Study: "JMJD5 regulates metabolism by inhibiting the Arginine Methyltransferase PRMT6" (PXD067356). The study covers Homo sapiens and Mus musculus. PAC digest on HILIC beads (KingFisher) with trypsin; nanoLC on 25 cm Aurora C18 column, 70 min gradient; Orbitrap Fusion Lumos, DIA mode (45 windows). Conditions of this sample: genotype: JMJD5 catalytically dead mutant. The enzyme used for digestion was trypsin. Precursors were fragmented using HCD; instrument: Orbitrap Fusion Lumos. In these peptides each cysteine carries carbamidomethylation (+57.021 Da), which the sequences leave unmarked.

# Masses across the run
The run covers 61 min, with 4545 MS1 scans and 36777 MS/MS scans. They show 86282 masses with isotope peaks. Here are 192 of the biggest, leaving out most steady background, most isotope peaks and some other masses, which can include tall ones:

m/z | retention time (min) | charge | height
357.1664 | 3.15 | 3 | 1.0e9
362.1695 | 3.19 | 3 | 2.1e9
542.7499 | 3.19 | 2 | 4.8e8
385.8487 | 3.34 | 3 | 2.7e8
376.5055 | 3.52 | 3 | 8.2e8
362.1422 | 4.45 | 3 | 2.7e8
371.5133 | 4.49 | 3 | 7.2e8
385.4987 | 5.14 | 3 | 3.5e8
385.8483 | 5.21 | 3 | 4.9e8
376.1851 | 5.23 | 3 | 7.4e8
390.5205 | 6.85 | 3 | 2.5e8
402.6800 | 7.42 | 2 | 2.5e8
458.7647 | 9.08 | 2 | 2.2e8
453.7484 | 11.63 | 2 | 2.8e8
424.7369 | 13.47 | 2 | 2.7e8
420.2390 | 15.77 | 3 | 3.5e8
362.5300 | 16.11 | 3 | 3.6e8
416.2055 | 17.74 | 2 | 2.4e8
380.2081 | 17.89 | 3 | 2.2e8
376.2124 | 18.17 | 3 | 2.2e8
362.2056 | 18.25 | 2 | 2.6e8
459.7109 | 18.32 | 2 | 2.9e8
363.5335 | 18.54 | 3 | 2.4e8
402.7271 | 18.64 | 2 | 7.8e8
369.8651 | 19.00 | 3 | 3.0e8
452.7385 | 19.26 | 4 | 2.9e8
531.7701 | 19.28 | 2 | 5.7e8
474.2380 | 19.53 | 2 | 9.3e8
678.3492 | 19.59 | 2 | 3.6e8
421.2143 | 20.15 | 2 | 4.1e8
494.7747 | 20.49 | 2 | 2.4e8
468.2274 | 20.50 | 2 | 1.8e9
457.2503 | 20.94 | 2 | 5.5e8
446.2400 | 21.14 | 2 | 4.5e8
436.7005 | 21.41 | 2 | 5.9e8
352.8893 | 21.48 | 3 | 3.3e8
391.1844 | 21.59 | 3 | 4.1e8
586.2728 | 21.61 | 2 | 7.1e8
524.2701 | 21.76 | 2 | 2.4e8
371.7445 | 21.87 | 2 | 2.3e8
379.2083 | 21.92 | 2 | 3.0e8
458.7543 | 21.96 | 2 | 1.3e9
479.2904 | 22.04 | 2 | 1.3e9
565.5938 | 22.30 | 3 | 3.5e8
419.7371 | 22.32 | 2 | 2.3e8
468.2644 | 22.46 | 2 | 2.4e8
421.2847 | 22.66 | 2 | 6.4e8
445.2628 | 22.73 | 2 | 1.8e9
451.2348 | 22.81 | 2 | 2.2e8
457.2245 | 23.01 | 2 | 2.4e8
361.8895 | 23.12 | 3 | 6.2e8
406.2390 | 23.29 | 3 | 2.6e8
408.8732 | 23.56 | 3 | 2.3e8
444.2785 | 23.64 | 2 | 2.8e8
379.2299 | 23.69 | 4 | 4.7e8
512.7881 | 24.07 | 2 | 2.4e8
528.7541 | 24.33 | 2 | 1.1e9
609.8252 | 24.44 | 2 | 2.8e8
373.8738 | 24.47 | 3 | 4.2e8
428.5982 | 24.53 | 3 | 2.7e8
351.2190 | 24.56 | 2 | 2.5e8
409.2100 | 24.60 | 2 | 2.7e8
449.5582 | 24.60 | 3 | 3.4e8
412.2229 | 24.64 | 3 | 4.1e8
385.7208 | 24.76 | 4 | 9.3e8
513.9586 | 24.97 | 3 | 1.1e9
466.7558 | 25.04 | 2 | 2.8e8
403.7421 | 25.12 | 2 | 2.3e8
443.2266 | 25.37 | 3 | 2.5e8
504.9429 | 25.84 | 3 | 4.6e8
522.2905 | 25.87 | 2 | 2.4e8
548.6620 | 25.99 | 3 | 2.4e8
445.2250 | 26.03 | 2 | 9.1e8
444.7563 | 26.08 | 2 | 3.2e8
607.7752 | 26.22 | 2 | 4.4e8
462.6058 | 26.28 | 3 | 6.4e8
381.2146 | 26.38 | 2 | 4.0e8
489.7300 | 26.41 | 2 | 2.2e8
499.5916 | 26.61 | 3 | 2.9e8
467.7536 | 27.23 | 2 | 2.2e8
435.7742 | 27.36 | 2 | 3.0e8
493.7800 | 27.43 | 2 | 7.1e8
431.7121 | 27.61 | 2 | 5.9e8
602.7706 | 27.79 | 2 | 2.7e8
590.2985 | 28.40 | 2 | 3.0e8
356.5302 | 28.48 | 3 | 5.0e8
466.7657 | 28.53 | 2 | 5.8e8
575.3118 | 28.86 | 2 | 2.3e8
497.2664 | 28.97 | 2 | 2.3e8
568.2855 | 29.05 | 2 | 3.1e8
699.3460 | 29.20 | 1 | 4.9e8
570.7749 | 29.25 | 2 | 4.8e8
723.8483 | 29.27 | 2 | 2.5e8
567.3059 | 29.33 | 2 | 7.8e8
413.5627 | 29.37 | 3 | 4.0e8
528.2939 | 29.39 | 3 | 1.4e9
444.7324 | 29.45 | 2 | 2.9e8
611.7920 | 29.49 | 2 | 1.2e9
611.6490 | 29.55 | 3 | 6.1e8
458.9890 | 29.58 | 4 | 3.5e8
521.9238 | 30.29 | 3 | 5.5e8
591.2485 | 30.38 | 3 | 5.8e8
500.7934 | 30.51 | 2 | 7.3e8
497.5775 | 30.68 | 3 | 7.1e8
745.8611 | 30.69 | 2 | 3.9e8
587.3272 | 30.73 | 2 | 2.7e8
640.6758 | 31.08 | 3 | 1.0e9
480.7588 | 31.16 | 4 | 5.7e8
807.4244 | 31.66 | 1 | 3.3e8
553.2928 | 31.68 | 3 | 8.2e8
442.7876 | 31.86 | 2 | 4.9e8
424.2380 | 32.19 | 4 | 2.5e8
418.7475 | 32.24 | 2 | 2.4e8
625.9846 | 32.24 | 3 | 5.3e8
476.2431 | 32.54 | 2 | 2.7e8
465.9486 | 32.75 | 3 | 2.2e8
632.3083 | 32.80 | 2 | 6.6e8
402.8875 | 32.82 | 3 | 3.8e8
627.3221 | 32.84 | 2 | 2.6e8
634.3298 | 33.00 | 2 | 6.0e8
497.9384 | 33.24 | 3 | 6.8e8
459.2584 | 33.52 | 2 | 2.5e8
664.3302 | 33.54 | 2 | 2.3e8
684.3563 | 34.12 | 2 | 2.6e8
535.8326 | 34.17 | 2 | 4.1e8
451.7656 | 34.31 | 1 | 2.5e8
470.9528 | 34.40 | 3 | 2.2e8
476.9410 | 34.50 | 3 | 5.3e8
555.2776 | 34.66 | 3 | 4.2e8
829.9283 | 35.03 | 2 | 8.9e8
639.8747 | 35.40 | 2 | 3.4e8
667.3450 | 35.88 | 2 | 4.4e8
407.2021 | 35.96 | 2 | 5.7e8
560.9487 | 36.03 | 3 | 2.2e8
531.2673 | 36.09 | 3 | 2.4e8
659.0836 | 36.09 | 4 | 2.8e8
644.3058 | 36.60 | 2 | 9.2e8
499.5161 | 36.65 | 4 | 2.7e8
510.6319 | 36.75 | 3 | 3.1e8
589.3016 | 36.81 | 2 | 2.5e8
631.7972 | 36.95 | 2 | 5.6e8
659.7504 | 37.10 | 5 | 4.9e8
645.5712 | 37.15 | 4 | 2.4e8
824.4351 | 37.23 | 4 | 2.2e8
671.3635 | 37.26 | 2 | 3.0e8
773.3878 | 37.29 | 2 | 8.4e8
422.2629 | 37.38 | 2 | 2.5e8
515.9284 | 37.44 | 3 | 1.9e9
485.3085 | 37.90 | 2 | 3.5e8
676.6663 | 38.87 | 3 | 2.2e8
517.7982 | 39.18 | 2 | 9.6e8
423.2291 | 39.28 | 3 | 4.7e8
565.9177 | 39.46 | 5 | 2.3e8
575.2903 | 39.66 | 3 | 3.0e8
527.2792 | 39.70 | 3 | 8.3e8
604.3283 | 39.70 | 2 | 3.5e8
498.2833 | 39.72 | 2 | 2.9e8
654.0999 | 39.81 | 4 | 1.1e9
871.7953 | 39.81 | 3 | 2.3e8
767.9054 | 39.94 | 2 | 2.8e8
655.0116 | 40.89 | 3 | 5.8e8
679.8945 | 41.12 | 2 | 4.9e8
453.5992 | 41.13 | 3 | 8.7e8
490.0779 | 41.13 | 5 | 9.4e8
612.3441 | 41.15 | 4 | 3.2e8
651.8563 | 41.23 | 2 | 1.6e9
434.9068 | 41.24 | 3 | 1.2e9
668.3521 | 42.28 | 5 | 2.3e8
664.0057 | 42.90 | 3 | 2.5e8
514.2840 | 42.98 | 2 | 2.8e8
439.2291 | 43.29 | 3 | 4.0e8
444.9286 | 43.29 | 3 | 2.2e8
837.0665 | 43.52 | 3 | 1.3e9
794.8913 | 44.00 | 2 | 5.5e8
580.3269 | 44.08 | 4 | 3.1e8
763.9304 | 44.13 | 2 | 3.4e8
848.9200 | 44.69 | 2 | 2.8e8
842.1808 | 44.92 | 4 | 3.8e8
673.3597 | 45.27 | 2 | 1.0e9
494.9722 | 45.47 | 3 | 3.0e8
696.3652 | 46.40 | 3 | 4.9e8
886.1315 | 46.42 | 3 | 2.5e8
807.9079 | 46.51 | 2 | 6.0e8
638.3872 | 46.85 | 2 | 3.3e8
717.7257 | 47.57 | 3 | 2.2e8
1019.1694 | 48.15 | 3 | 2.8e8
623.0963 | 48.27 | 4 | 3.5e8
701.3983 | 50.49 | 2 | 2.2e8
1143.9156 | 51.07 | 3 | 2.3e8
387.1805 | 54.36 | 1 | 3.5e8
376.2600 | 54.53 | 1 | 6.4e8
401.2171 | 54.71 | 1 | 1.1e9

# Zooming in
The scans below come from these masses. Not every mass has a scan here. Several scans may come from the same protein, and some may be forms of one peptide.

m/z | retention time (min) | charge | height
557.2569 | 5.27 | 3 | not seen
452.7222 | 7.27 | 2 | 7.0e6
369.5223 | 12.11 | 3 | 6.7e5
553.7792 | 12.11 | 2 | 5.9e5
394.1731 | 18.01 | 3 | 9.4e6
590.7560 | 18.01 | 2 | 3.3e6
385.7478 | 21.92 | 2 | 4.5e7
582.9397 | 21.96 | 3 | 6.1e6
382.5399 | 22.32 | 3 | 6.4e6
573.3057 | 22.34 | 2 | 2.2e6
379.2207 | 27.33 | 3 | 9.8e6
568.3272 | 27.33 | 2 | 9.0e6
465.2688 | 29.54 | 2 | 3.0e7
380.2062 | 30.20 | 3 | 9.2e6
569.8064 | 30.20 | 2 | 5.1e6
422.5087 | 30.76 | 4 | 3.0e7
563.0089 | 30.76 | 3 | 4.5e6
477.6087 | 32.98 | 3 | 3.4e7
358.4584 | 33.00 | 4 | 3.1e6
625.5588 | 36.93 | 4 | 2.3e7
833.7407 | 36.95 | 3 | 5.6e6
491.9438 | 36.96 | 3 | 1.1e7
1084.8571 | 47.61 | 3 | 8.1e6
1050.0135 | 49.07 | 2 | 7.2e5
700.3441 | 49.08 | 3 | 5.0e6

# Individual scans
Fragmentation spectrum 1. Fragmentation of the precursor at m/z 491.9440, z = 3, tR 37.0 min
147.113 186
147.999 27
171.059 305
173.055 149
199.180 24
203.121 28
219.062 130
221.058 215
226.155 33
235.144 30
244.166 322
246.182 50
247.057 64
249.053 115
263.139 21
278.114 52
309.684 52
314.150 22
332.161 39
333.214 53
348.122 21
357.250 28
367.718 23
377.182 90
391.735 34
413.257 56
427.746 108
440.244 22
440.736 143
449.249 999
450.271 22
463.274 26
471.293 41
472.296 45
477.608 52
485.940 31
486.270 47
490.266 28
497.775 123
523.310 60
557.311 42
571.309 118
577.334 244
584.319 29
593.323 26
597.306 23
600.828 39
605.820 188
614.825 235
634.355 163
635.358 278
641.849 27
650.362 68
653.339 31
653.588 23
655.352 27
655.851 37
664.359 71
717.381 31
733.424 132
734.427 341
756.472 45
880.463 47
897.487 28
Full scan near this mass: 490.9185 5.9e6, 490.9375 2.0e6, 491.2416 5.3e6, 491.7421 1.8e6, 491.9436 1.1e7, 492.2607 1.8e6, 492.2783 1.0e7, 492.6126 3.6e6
First choice: [Carbamyl]-RRIAIEDPFSVK [60%]
Peak identities:
147.113 y1
246.182 y2
333.214 y3
577.334 y5
391.735 b6^2
897.487 b7
449.249 b7^2
497.775 b8^2
571.309 b9^2
614.825 b10^2
664.359 b11^2
523.310 b4-NH3
880.463 b7-NH3
440.244 b7-H2O^2
440.736 b7-NH3^2
605.820 b10-H2O^2
655.352 b11-H2O^2
655.851 b11-NH3^2
485.940 parent-H2O^3
486.270 parent-NH3^3
314.150 PFS-H2O internal
332.161 PFS internal

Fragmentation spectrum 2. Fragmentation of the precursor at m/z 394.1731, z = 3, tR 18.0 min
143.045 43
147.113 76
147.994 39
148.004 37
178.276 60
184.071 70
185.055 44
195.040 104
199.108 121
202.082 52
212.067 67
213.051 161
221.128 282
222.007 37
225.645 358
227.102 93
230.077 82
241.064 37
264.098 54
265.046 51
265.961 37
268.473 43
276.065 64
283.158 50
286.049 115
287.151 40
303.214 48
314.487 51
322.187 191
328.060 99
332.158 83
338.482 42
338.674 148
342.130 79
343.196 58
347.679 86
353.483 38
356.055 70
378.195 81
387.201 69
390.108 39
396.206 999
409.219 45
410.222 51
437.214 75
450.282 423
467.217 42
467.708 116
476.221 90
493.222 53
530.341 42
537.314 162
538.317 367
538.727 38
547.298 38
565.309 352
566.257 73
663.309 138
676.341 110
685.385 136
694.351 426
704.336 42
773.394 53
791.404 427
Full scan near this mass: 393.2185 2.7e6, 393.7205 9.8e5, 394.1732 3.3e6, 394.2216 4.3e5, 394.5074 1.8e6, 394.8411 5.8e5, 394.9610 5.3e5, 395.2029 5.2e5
First choice: NDCPEDFRK [99%]
Peak identities:
147.113 y1
303.214 y2
450.282 y3
225.645 y3^2
565.309 y4
283.158 y4^2
694.351 y5
347.679 y5^2
791.404 y6
396.206 y6^2
476.221 y7^2
230.077 b2
390.108 b3
547.298 y4-H2O
676.341 y5-H2O
338.674 y5-H2O^2
773.394 y6-H2O
387.201 y6-H2O^2
467.217 y7-H2O^2
467.708 y7-NH3^2
212.067 b2-H2O
213.051 b2-NH3
202.082 a2
199.108 PE-CO internal
227.102 PE internal
276.065 DC internal
342.130 PED internal

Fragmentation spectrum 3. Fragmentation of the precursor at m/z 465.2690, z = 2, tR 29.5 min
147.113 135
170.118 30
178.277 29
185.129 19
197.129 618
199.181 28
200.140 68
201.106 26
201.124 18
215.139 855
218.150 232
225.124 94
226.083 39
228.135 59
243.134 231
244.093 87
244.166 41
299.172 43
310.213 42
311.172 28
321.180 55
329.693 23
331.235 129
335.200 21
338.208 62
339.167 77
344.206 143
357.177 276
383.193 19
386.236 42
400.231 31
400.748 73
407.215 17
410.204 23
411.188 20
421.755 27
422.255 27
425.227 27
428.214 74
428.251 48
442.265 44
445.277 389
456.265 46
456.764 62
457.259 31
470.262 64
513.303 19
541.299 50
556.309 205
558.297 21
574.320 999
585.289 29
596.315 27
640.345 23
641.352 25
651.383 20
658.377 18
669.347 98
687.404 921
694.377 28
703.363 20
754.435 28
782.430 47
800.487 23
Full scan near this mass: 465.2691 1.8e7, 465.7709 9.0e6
First choice: EIIENLAK [99%]
Peak identities:
147.113 y1
218.150 y2
331.235 y3
445.277 y4
574.320 y5
687.404 y6
344.206 y6^2
800.487 y7
400.748 y7^2
243.134 b2
200.140 y2-H2O
201.124 y2-NH3
428.251 y4-NH3
556.309 y5-H2O
335.200 y6-H2O^2
225.124 b2-H2O
338.208 b3-H2O
694.377 b6-H2O
215.139 a2
456.265 parent-H2O^2
185.129 LA internal
226.083 EN-H2O internal
228.135 NL internal
244.093 EN internal
299.172 NLA internal
339.167 IEN-H2O internal
357.177 IEN internal
428.214 ENLA internal
470.262 IIEN internal

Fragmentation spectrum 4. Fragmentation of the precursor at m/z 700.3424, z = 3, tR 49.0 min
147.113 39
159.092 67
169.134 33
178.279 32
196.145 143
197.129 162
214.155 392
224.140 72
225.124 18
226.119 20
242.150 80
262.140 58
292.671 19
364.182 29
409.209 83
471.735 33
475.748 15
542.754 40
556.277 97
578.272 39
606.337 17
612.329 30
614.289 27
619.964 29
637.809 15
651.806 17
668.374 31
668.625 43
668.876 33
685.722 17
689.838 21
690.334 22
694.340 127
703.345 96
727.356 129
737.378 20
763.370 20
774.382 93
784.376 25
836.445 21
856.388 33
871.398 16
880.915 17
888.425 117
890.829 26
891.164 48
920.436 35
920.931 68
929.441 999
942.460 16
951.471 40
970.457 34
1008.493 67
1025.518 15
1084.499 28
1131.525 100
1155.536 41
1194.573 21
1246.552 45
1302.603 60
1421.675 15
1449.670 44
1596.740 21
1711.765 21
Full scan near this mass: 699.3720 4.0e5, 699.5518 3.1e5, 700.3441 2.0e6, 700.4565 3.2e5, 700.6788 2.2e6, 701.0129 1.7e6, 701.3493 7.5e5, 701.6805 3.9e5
First choice: QIPQRMVDGWNAFFFDK [99%]
Peak identities:
147.113 y1
262.140 y2
409.209 y3
556.277 y4
703.345 y5
774.382 y6
888.425 y7
1131.525 y9
1246.552 y10
880.915 y14^2
929.441 y15^2
619.964 y15^3
242.150 b2
1025.518 b9
871.398 y7-NH3
920.436 y15-H2O^2
920.931 y15-NH3^2
224.140 b2-H2O
225.124 b2-NH3
606.337 b5-NH3
737.378 b6-NH3
836.445 b7-NH3
951.471 b8-NH3
475.748 b8-H2O^2
1008.493 b9-NH3
1194.573 b10-NH3
689.838 b12-H2O^2
690.334 b12-NH3^2
763.370 b13-H2O^2
214.155 a2
694.340 parent-H2O^3
226.119 PQ internal
612.329 PQRMV internal
727.356 PQRMVD internal
159.092 immonium W

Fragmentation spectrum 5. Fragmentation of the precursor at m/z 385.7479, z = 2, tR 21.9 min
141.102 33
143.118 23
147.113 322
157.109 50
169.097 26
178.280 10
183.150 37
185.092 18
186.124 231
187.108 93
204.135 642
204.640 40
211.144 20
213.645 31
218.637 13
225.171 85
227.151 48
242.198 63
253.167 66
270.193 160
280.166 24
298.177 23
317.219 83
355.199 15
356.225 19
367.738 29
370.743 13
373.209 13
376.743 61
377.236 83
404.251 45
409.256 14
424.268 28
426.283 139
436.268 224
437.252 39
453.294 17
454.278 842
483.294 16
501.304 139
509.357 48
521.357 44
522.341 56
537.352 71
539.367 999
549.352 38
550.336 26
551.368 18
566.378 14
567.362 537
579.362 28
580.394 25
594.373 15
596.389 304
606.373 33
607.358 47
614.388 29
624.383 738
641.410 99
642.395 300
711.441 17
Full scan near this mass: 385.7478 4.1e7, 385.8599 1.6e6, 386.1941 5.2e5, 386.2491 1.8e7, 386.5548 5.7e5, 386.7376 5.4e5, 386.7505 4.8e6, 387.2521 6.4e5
First choice: RLPSLGK [99%]
Peak identities:
147.113 y1
204.135 y2
317.219 y3
404.251 y4
501.304 y5
614.388 y6
270.193 b2
454.278 b4
567.362 b5
624.383 b6
186.124 y2-H2O
187.108 y2-NH3
483.294 y5-H2O
253.167 b2-NH3
436.268 b4-H2O
437.252 b4-NH3
218.637 b4-H2O^2
549.352 b5-H2O
550.336 b5-NH3
606.373 b6-H2O
607.358 b6-NH3
242.198 a2
426.283 a4
539.367 a5
596.389 a6
376.743 parent-H2O^2
377.236 parent-NH3^2
183.150 LP-CO internal
185.092 PS internal
211.144 LP internal
280.166 LPS-H2O internal
298.177 LPS internal
355.199 PSLG internal

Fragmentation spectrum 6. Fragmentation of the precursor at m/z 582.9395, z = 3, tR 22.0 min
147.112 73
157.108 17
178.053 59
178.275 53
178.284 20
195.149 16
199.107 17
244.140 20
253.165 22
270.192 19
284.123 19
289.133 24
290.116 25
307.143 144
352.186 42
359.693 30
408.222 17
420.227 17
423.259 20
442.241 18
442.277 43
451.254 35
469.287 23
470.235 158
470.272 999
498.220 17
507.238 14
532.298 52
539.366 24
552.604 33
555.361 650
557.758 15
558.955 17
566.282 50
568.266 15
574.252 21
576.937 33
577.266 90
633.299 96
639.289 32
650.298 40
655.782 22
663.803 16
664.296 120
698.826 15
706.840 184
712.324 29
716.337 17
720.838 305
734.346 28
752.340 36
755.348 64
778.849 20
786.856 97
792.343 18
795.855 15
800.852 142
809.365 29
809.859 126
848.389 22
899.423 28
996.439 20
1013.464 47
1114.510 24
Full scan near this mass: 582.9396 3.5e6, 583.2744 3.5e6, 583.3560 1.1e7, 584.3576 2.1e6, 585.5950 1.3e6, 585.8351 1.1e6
First choice: RSPEYTNCRYLCK [99%]
Peak identities:
147.112 y1
307.143 y2
420.227 y3
899.423 y6
1013.464 y7
507.238 y7^2
1114.510 y8
557.758 y8^2
639.289 y9^2
752.340 y11^2
795.855 y12^2
244.140 b2
470.235 b4
633.299 b5
734.346 b6
848.389 b7
664.296 b10^2
720.838 b11^2
800.852 b12^2
289.133 y2-H2O
290.116 y2-NH3
996.439 y7-NH3
786.856 y12-H2O^2
716.337 b6-H2O
574.252 b9-NH3^2
655.782 b10-NH3^2
712.324 b11-NH3^2
792.343 b12-NH3^2
442.241 a4
576.937 parent-H2O^3
577.266 parent-NH3^3

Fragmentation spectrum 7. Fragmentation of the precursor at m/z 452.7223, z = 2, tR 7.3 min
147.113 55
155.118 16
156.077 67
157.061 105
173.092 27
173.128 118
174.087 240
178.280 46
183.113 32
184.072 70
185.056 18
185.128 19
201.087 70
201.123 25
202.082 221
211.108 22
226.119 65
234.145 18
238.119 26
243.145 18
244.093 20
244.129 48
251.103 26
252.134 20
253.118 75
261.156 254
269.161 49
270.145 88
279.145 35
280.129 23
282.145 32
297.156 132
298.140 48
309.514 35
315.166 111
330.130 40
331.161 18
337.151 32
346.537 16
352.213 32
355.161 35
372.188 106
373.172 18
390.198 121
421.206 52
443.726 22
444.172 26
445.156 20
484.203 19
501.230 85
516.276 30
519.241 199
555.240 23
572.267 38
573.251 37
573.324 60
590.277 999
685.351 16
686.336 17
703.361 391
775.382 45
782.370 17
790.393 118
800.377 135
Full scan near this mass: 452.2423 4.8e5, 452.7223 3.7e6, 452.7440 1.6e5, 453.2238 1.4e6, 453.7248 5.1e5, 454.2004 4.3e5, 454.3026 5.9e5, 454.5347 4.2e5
First choice: NSIAEENK [99%]
Peak identities:
147.113 y1
261.156 y2
390.198 y3
519.241 y4
590.277 y5
703.361 y6
790.393 y7
202.082 b2
315.166 b3
243.145 y2-H2O
244.129 y2-NH3
372.188 y3-H2O
373.172 y3-NH3
501.230 y4-H2O
572.267 y5-H2O
573.251 y5-NH3
685.351 y6-H2O
686.336 y6-NH3
184.072 b2-H2O
185.056 b2-NH3
297.156 b3-H2O
298.140 b3-NH3
174.087 a2
173.092 AE-CO internal
173.128 SI-CO internal
183.113 SI-H2O internal
185.128 IA internal
201.087 AE internal
201.123 SI internal
244.093 EN internal
330.130 AEE internal
444.172 AEEN internal

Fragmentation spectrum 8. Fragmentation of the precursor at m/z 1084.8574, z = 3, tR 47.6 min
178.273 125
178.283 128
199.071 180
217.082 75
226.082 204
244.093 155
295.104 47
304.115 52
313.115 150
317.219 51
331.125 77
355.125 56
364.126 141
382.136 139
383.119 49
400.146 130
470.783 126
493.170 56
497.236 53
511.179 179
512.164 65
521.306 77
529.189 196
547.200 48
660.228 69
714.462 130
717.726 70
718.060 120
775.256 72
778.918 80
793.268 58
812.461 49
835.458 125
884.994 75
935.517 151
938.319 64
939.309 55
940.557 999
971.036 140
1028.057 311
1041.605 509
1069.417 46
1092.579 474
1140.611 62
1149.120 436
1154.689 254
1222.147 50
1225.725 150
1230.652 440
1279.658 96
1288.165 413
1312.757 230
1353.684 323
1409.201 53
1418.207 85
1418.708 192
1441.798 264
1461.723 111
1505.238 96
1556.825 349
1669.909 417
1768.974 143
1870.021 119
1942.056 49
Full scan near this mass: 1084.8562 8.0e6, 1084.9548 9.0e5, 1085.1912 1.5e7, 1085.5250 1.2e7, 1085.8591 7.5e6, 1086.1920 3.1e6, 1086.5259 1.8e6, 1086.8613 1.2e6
First choice: ENSSEMDYLENATVIDESALTPEQRLGLK [99%]
Peak identities:
317.219 y3
714.462 y6
940.557 y8
470.783 y8^2
1041.605 y9
521.306 y9^2
1154.689 y10
1225.725 y11
1312.757 y12
1441.798 y13
1556.825 y14
778.918 y14^2
1669.909 y15
835.458 y15^2
1768.974 y16
884.994 y16^2
1870.021 y17
935.517 y17^2
971.036 y18^2
1028.057 y19^2
1092.579 y20^2
1149.120 y21^2
1230.652 y22^2
1288.165 y23^2
1353.684 y24^2
1418.207 y25^2
1461.723 y26^2
1505.238 y27^2
244.093 b2
331.125 b3
547.200 b5
793.268 b7
1069.417 b9
1140.611 y21-NH3^2
1222.147 y22-NH3^2
1279.658 y23-NH3^2
1409.201 y25-H2O^2
226.082 b2-H2O
313.115 b3-H2O
400.146 b4-H2O
529.189 b5-H2O
660.228 b6-H2O
775.256 b7-H2O
938.319 b8-H2O
939.309 b8-NH3
199.071 SE-H2O internal
217.082 SE internal
304.115 SSE internal
1418.708 y25^2 iso1

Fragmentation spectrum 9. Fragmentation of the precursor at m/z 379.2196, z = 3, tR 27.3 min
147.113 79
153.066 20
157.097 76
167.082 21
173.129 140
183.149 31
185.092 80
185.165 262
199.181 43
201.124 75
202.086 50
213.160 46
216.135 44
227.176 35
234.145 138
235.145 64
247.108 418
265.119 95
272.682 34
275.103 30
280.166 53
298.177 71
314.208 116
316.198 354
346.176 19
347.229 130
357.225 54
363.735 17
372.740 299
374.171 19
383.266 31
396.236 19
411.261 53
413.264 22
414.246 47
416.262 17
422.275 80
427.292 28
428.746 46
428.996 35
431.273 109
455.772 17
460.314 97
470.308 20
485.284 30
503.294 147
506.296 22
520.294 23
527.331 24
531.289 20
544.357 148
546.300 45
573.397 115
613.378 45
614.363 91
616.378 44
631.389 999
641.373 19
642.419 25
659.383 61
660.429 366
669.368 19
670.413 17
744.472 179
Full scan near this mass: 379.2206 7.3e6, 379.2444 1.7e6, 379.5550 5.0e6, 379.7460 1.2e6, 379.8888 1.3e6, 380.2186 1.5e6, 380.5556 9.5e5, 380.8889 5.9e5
First choice: EYVISIRQK [99%]
Peak identities:
147.113 y1
431.273 y3
544.357 y4
272.682 y4^2
631.389 y5
316.198 y5^2
744.472 y6
372.740 y6^2
422.275 y7^2
413.264 y3-H2O
414.246 y3-NH3
527.331 y4-NH3
613.378 y5-H2O
614.363 y5-NH3
363.735 y6-H2O^2
275.103 b2-H2O
374.171 b3-H2O
265.119 a2
173.129 IS-CO internal
185.165 VI-CO internal
201.124 IS internal
213.160 VI internal
314.208 ISI internal
357.225 SIR internal
470.308 ISIR internal
485.284 SIRQ internal

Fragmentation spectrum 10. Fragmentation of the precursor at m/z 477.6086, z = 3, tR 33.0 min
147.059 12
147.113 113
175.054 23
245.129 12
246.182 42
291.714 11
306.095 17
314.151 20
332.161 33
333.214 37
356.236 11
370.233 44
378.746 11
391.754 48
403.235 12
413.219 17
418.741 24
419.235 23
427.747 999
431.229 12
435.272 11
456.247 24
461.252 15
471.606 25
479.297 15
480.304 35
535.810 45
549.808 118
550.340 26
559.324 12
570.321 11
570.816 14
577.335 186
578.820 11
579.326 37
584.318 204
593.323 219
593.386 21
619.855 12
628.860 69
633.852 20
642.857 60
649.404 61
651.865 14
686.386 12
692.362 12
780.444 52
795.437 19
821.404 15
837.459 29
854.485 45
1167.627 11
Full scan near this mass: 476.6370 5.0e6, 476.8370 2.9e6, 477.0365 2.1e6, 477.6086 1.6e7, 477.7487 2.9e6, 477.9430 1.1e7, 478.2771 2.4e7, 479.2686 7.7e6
First choice: RRIAIEDPFSVK [99%]
Peak identities:
147.113 y1
246.182 y2
333.214 y3
577.335 y5
692.362 y6
821.404 y7
370.233 b6^2
854.485 b7
427.747 b7^2
549.808 b9^2
593.323 b10^2
642.857 b11^2
559.324 y5-H2O
628.860 y11-H2O^2
480.304 b4-NH3
593.386 b5-NH3
837.459 b7-NH3
418.741 b7-H2O^2
419.235 b7-NH3^2
1167.627 b10-H2O
584.318 b10-H2O^2
633.852 b11-H2O^2
471.606 parent-H2O^3
245.129 PF internal
314.151 PFS-H2O internal
332.161 PFS internal
431.229 PFSV internal

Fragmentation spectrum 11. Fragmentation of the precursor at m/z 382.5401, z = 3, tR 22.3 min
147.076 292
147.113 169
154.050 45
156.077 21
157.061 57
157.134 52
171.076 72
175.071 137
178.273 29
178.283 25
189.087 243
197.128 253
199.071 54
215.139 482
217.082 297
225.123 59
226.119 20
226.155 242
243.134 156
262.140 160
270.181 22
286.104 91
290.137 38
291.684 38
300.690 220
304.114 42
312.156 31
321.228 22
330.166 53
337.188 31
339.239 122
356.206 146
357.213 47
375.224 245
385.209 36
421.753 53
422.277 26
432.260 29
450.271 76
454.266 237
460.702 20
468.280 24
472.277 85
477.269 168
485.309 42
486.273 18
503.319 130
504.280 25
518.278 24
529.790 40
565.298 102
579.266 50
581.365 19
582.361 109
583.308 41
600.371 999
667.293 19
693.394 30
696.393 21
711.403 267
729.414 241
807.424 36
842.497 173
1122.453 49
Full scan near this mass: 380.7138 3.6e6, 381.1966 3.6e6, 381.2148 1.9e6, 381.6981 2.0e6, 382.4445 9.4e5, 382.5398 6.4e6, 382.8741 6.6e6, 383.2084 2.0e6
First choice: SSEIEPKLDK [99%]
Peak identities:
147.113 y1
262.140 y2
375.224 y3
503.319 y4
600.371 y5
300.690 y5^2
729.414 y6
842.497 y7
421.753 y7^2
486.273 y8^2
529.790 y9^2
175.071 b2
304.114 b3
357.213 y3-H2O
485.309 y4-H2O
582.361 y5-H2O
291.684 y5-H2O^2
711.403 y6-H2O
356.206 y6-H2O^2
477.269 y8-H2O^2
157.061 b2-H2O
286.104 b3-H2O
147.076 a2
189.087 SE-CO internal
199.071 SE-H2O internal
215.139 EI-CO internal
217.082 SE internal
225.123 EI-H2O internal
226.155 PK internal
243.134 EI internal
312.156 SEI-H2O internal
330.166 SEI internal
339.239 PKL internal
454.266 PKLD internal
468.280 IEPK internal

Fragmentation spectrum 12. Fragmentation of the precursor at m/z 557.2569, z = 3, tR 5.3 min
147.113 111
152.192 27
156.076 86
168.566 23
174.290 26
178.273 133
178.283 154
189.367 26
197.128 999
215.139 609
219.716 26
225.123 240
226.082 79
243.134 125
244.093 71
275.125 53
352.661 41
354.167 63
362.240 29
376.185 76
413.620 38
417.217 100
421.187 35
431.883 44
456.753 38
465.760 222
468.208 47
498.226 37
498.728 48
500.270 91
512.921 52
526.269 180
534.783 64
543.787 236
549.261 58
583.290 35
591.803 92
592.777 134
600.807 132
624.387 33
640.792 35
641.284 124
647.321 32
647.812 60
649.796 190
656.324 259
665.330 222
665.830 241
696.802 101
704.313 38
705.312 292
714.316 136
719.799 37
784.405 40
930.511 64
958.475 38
First choice: EIENSS[Phospho]PNRNSSKK [99%]
Peak identities:
147.113 y1
362.240 y3
930.511 y8
465.760 y8^2
549.261 y9^2
592.777 y10^2
649.796 y11^2
714.316 y12^2
243.134 b2
456.753 y8-H2O^2
500.270 y9-H3PO4^2
543.787 y10-H3PO4^2
600.807 y11-H3PO4^2
640.792 y11-H2O^2
641.284 y11-NH3^2
665.330 y12-H3PO4^2
705.312 y12-H2O^2
225.123 b2-H2O
354.167 b3-H2O
468.208 b4-H2O
215.139 a2
226.082 EN-H2O internal
244.093 EN internal
665.830 y12-H3PO4^2 iso1

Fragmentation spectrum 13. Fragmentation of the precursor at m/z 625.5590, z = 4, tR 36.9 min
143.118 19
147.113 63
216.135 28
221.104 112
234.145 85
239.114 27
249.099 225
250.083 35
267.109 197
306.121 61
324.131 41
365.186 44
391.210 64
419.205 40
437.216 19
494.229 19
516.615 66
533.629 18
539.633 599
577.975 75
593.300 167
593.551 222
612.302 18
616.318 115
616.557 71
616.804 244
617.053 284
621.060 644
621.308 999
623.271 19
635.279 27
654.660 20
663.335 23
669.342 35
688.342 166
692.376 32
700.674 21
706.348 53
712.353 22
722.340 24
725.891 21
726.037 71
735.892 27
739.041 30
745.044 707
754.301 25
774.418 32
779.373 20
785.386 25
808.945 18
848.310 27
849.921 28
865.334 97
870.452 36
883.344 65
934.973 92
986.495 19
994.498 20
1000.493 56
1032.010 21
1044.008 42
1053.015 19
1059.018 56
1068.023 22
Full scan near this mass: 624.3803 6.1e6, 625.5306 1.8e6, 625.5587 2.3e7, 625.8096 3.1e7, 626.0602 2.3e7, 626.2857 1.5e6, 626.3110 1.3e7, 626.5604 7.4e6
First choice: EHGITDDDLRVRQEIVEEMSK [99%]
Peak identities:
147.113 y1
234.145 y2
365.186 y3
494.229 y4
623.271 y5
722.340 y6
808.945 y13^2
539.633 y13^3
577.975 y14^3
616.318 y15^3
654.660 y16^3
1032.010 y17^2
688.342 y17^3
726.037 y18^3
745.044 y19^3
267.109 b2
324.131 b3
437.216 b4
883.344 b8
593.300 b15^3
669.342 b17^3
1068.023 b18^2
712.353 b18^3
216.135 y2-H2O
249.099 b2-H2O
306.121 b3-H2O
419.205 b4-H2O
635.279 b6-H2O
865.334 b8-H2O
994.498 b17-H2O^2
1059.018 b18-H2O^2
239.114 a2
621.060 parent-H2O^4
621.308 parent-NH3^4

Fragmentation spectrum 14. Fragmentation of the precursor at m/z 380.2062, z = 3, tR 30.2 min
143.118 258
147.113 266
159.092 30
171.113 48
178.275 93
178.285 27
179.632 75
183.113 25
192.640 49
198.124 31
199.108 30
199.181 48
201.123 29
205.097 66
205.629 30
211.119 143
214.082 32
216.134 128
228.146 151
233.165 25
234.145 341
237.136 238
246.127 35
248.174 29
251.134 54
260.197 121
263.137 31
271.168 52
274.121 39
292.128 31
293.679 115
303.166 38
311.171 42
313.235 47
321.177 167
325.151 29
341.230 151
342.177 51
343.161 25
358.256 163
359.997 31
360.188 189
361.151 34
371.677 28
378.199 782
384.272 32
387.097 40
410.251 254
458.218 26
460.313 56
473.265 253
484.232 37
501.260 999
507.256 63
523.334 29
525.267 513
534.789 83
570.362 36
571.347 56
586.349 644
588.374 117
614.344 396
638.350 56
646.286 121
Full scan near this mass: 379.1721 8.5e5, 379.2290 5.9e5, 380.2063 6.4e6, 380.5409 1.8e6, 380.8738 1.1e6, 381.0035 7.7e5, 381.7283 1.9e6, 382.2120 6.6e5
First choice: ARLCLFGSSK [99%]
Peak identities:
147.113 y1
234.145 y2
321.177 y3
378.199 y4
525.267 y5
263.137 y5^2
638.350 y6
228.146 b2
341.230 b3
501.260 b4
251.134 b4^2
614.344 b5
216.134 y2-H2O
303.166 y3-H2O
360.188 y4-H2O
507.256 y5-H2O
211.119 b2-NH3
484.232 b4-NH3
313.235 a3
473.265 a4
586.349 a5
205.097 FG internal
246.127 LC-CO internal
274.121 LC internal
292.128 FGS internal

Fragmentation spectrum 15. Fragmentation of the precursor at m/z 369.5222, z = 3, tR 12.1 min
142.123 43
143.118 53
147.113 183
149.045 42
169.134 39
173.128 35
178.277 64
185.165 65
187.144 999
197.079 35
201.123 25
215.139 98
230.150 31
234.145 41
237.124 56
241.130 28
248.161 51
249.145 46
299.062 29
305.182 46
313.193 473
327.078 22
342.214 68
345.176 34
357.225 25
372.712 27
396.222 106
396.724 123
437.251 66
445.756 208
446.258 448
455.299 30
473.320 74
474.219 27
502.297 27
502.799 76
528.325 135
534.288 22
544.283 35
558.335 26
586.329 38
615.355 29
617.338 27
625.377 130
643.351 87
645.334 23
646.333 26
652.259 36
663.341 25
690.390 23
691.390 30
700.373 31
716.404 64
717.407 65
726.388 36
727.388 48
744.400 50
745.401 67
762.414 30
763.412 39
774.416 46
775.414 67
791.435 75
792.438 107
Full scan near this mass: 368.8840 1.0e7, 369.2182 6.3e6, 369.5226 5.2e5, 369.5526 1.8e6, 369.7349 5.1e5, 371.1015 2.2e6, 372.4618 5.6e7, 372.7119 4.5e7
First choice: KNVICEESK [90%]
Peak identities:
147.113 y1
234.145 y2
652.259 y5
342.214 b3
455.299 b4
345.176 y3-H2O
474.219 y4-H2O
Likely also present: TLVTRTQGTK (3+, m/z 368.88): b2 215.139, y2 248.161, y3 305.182, y5 534.288, y6 690.390, y7 791.435

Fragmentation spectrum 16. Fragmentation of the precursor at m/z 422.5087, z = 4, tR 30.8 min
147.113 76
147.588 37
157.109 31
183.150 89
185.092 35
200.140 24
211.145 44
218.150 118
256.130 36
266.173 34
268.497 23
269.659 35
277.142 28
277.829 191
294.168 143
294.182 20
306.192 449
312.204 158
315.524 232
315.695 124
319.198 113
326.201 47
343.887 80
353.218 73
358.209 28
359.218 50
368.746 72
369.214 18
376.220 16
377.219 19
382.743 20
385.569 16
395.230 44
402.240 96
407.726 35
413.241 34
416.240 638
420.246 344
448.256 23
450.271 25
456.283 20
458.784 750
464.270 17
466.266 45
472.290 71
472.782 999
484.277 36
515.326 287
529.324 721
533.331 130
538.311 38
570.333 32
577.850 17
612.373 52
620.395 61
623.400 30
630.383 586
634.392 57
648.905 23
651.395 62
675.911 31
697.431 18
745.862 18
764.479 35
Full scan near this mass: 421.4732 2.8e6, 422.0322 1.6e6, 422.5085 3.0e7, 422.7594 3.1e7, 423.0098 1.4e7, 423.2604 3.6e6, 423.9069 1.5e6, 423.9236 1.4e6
First choice: RHPGLRNILPITTAK [99%]
Peak identities:
147.113 y1
218.150 y2
319.198 y3
420.246 y4
533.331 y5
630.383 y6
315.695 y6^2
620.395 y11^2
648.905 y12^2
697.431 y13^2
294.168 b2
147.588 b2^2
359.218 b6^2
416.240 b7^2
277.829 b7^3
472.782 b8^2
315.524 b8^3
529.324 b9^2
353.218 b9^3
577.850 b10^2
385.569 b10^3
634.392 b11^2
200.140 y2-H2O
612.373 y6-H2O
277.142 b2-NH3
407.726 b7-NH3^2
464.270 b8-NH3^2
675.911 b12-H2O^2
266.173 a2
183.150 LP-CO internal
211.145 LP internal
413.241 PITT internal
484.277 PITTA internal
538.311 PGLRN internal
651.395 PGLRNI internal

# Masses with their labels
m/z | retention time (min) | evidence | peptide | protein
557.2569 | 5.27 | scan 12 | EIENSS[Phospho]PNRNSSKK | TUT4
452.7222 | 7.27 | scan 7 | NSIAEENK | TUT4
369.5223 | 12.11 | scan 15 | KNVICEESK | TUT4
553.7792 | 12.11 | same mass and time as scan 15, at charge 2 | KNVICEESK | TUT4
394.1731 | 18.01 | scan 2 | NDCPEDFRK | TUT4
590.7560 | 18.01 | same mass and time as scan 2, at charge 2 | NDCPEDFRK | TUT4
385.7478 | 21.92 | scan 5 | RLPSLGK | TUT4
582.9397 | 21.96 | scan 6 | RSPEYTNCRYLCK | TUT4
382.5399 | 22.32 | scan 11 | SSEIEPKLDK | TUT4
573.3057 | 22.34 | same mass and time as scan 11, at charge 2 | SSEIEPKLDK | TUT4
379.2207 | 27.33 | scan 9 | EYVISIRQK | TUT4
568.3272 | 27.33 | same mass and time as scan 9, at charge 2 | EYVISIRQK | TUT4
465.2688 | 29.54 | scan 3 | EIIENLAK | TUT4 (or a close relative)
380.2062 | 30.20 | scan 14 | ARLCLFGSSK | TUT4
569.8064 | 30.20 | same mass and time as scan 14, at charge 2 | ARLCLFGSSK | TUT4
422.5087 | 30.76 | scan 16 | RHPGLRNILPITTAK | TUT4
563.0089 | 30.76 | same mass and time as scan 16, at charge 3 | RHPGLRNILPITTAK | TUT4
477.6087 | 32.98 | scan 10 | RRIAIEDPFSVK | TUT4
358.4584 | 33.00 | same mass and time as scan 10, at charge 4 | RRIAIEDPFSVK | TUT4
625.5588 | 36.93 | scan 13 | EHGITDDDLRVRQEIVEEMSK | TUT4
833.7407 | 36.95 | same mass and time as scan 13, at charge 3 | EHGITDDDLRVRQEIVEEMSK | TUT4
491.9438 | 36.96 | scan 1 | [Carbamyl]-RRIAIEDPFSVK (uncertain) | TUT4, if the peptide is right
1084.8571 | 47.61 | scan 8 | ENSSEMDYLENATVIDESALTPEQRLGLK | TUT4
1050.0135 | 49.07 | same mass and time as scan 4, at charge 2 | QIPQRMVDGWNAFFFDK | TUT4
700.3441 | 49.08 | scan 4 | QIPQRMVDGWNAFFFDK | TUT4

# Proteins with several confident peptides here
- Scans 2, 3, 4, 5, 6, 7, 8, 9, 10, 11, 12, 13, 14, 15 and 16: 15 peptides of Terminal uridylyltransferase 4 (TUT4, Q5TAX3). These scans cover residues 16-24, 44-57, 250-278, 295-307, 365-385, 581-588, 669-680, 805-814, 926-934, 991-1000, 1029-1036, 1040-1054, 1151-1167, 1174-1180 and 1204-1212 of its 1644 residues. 1 of the peptides could also come from a close relative. Scan 1 may belong here too.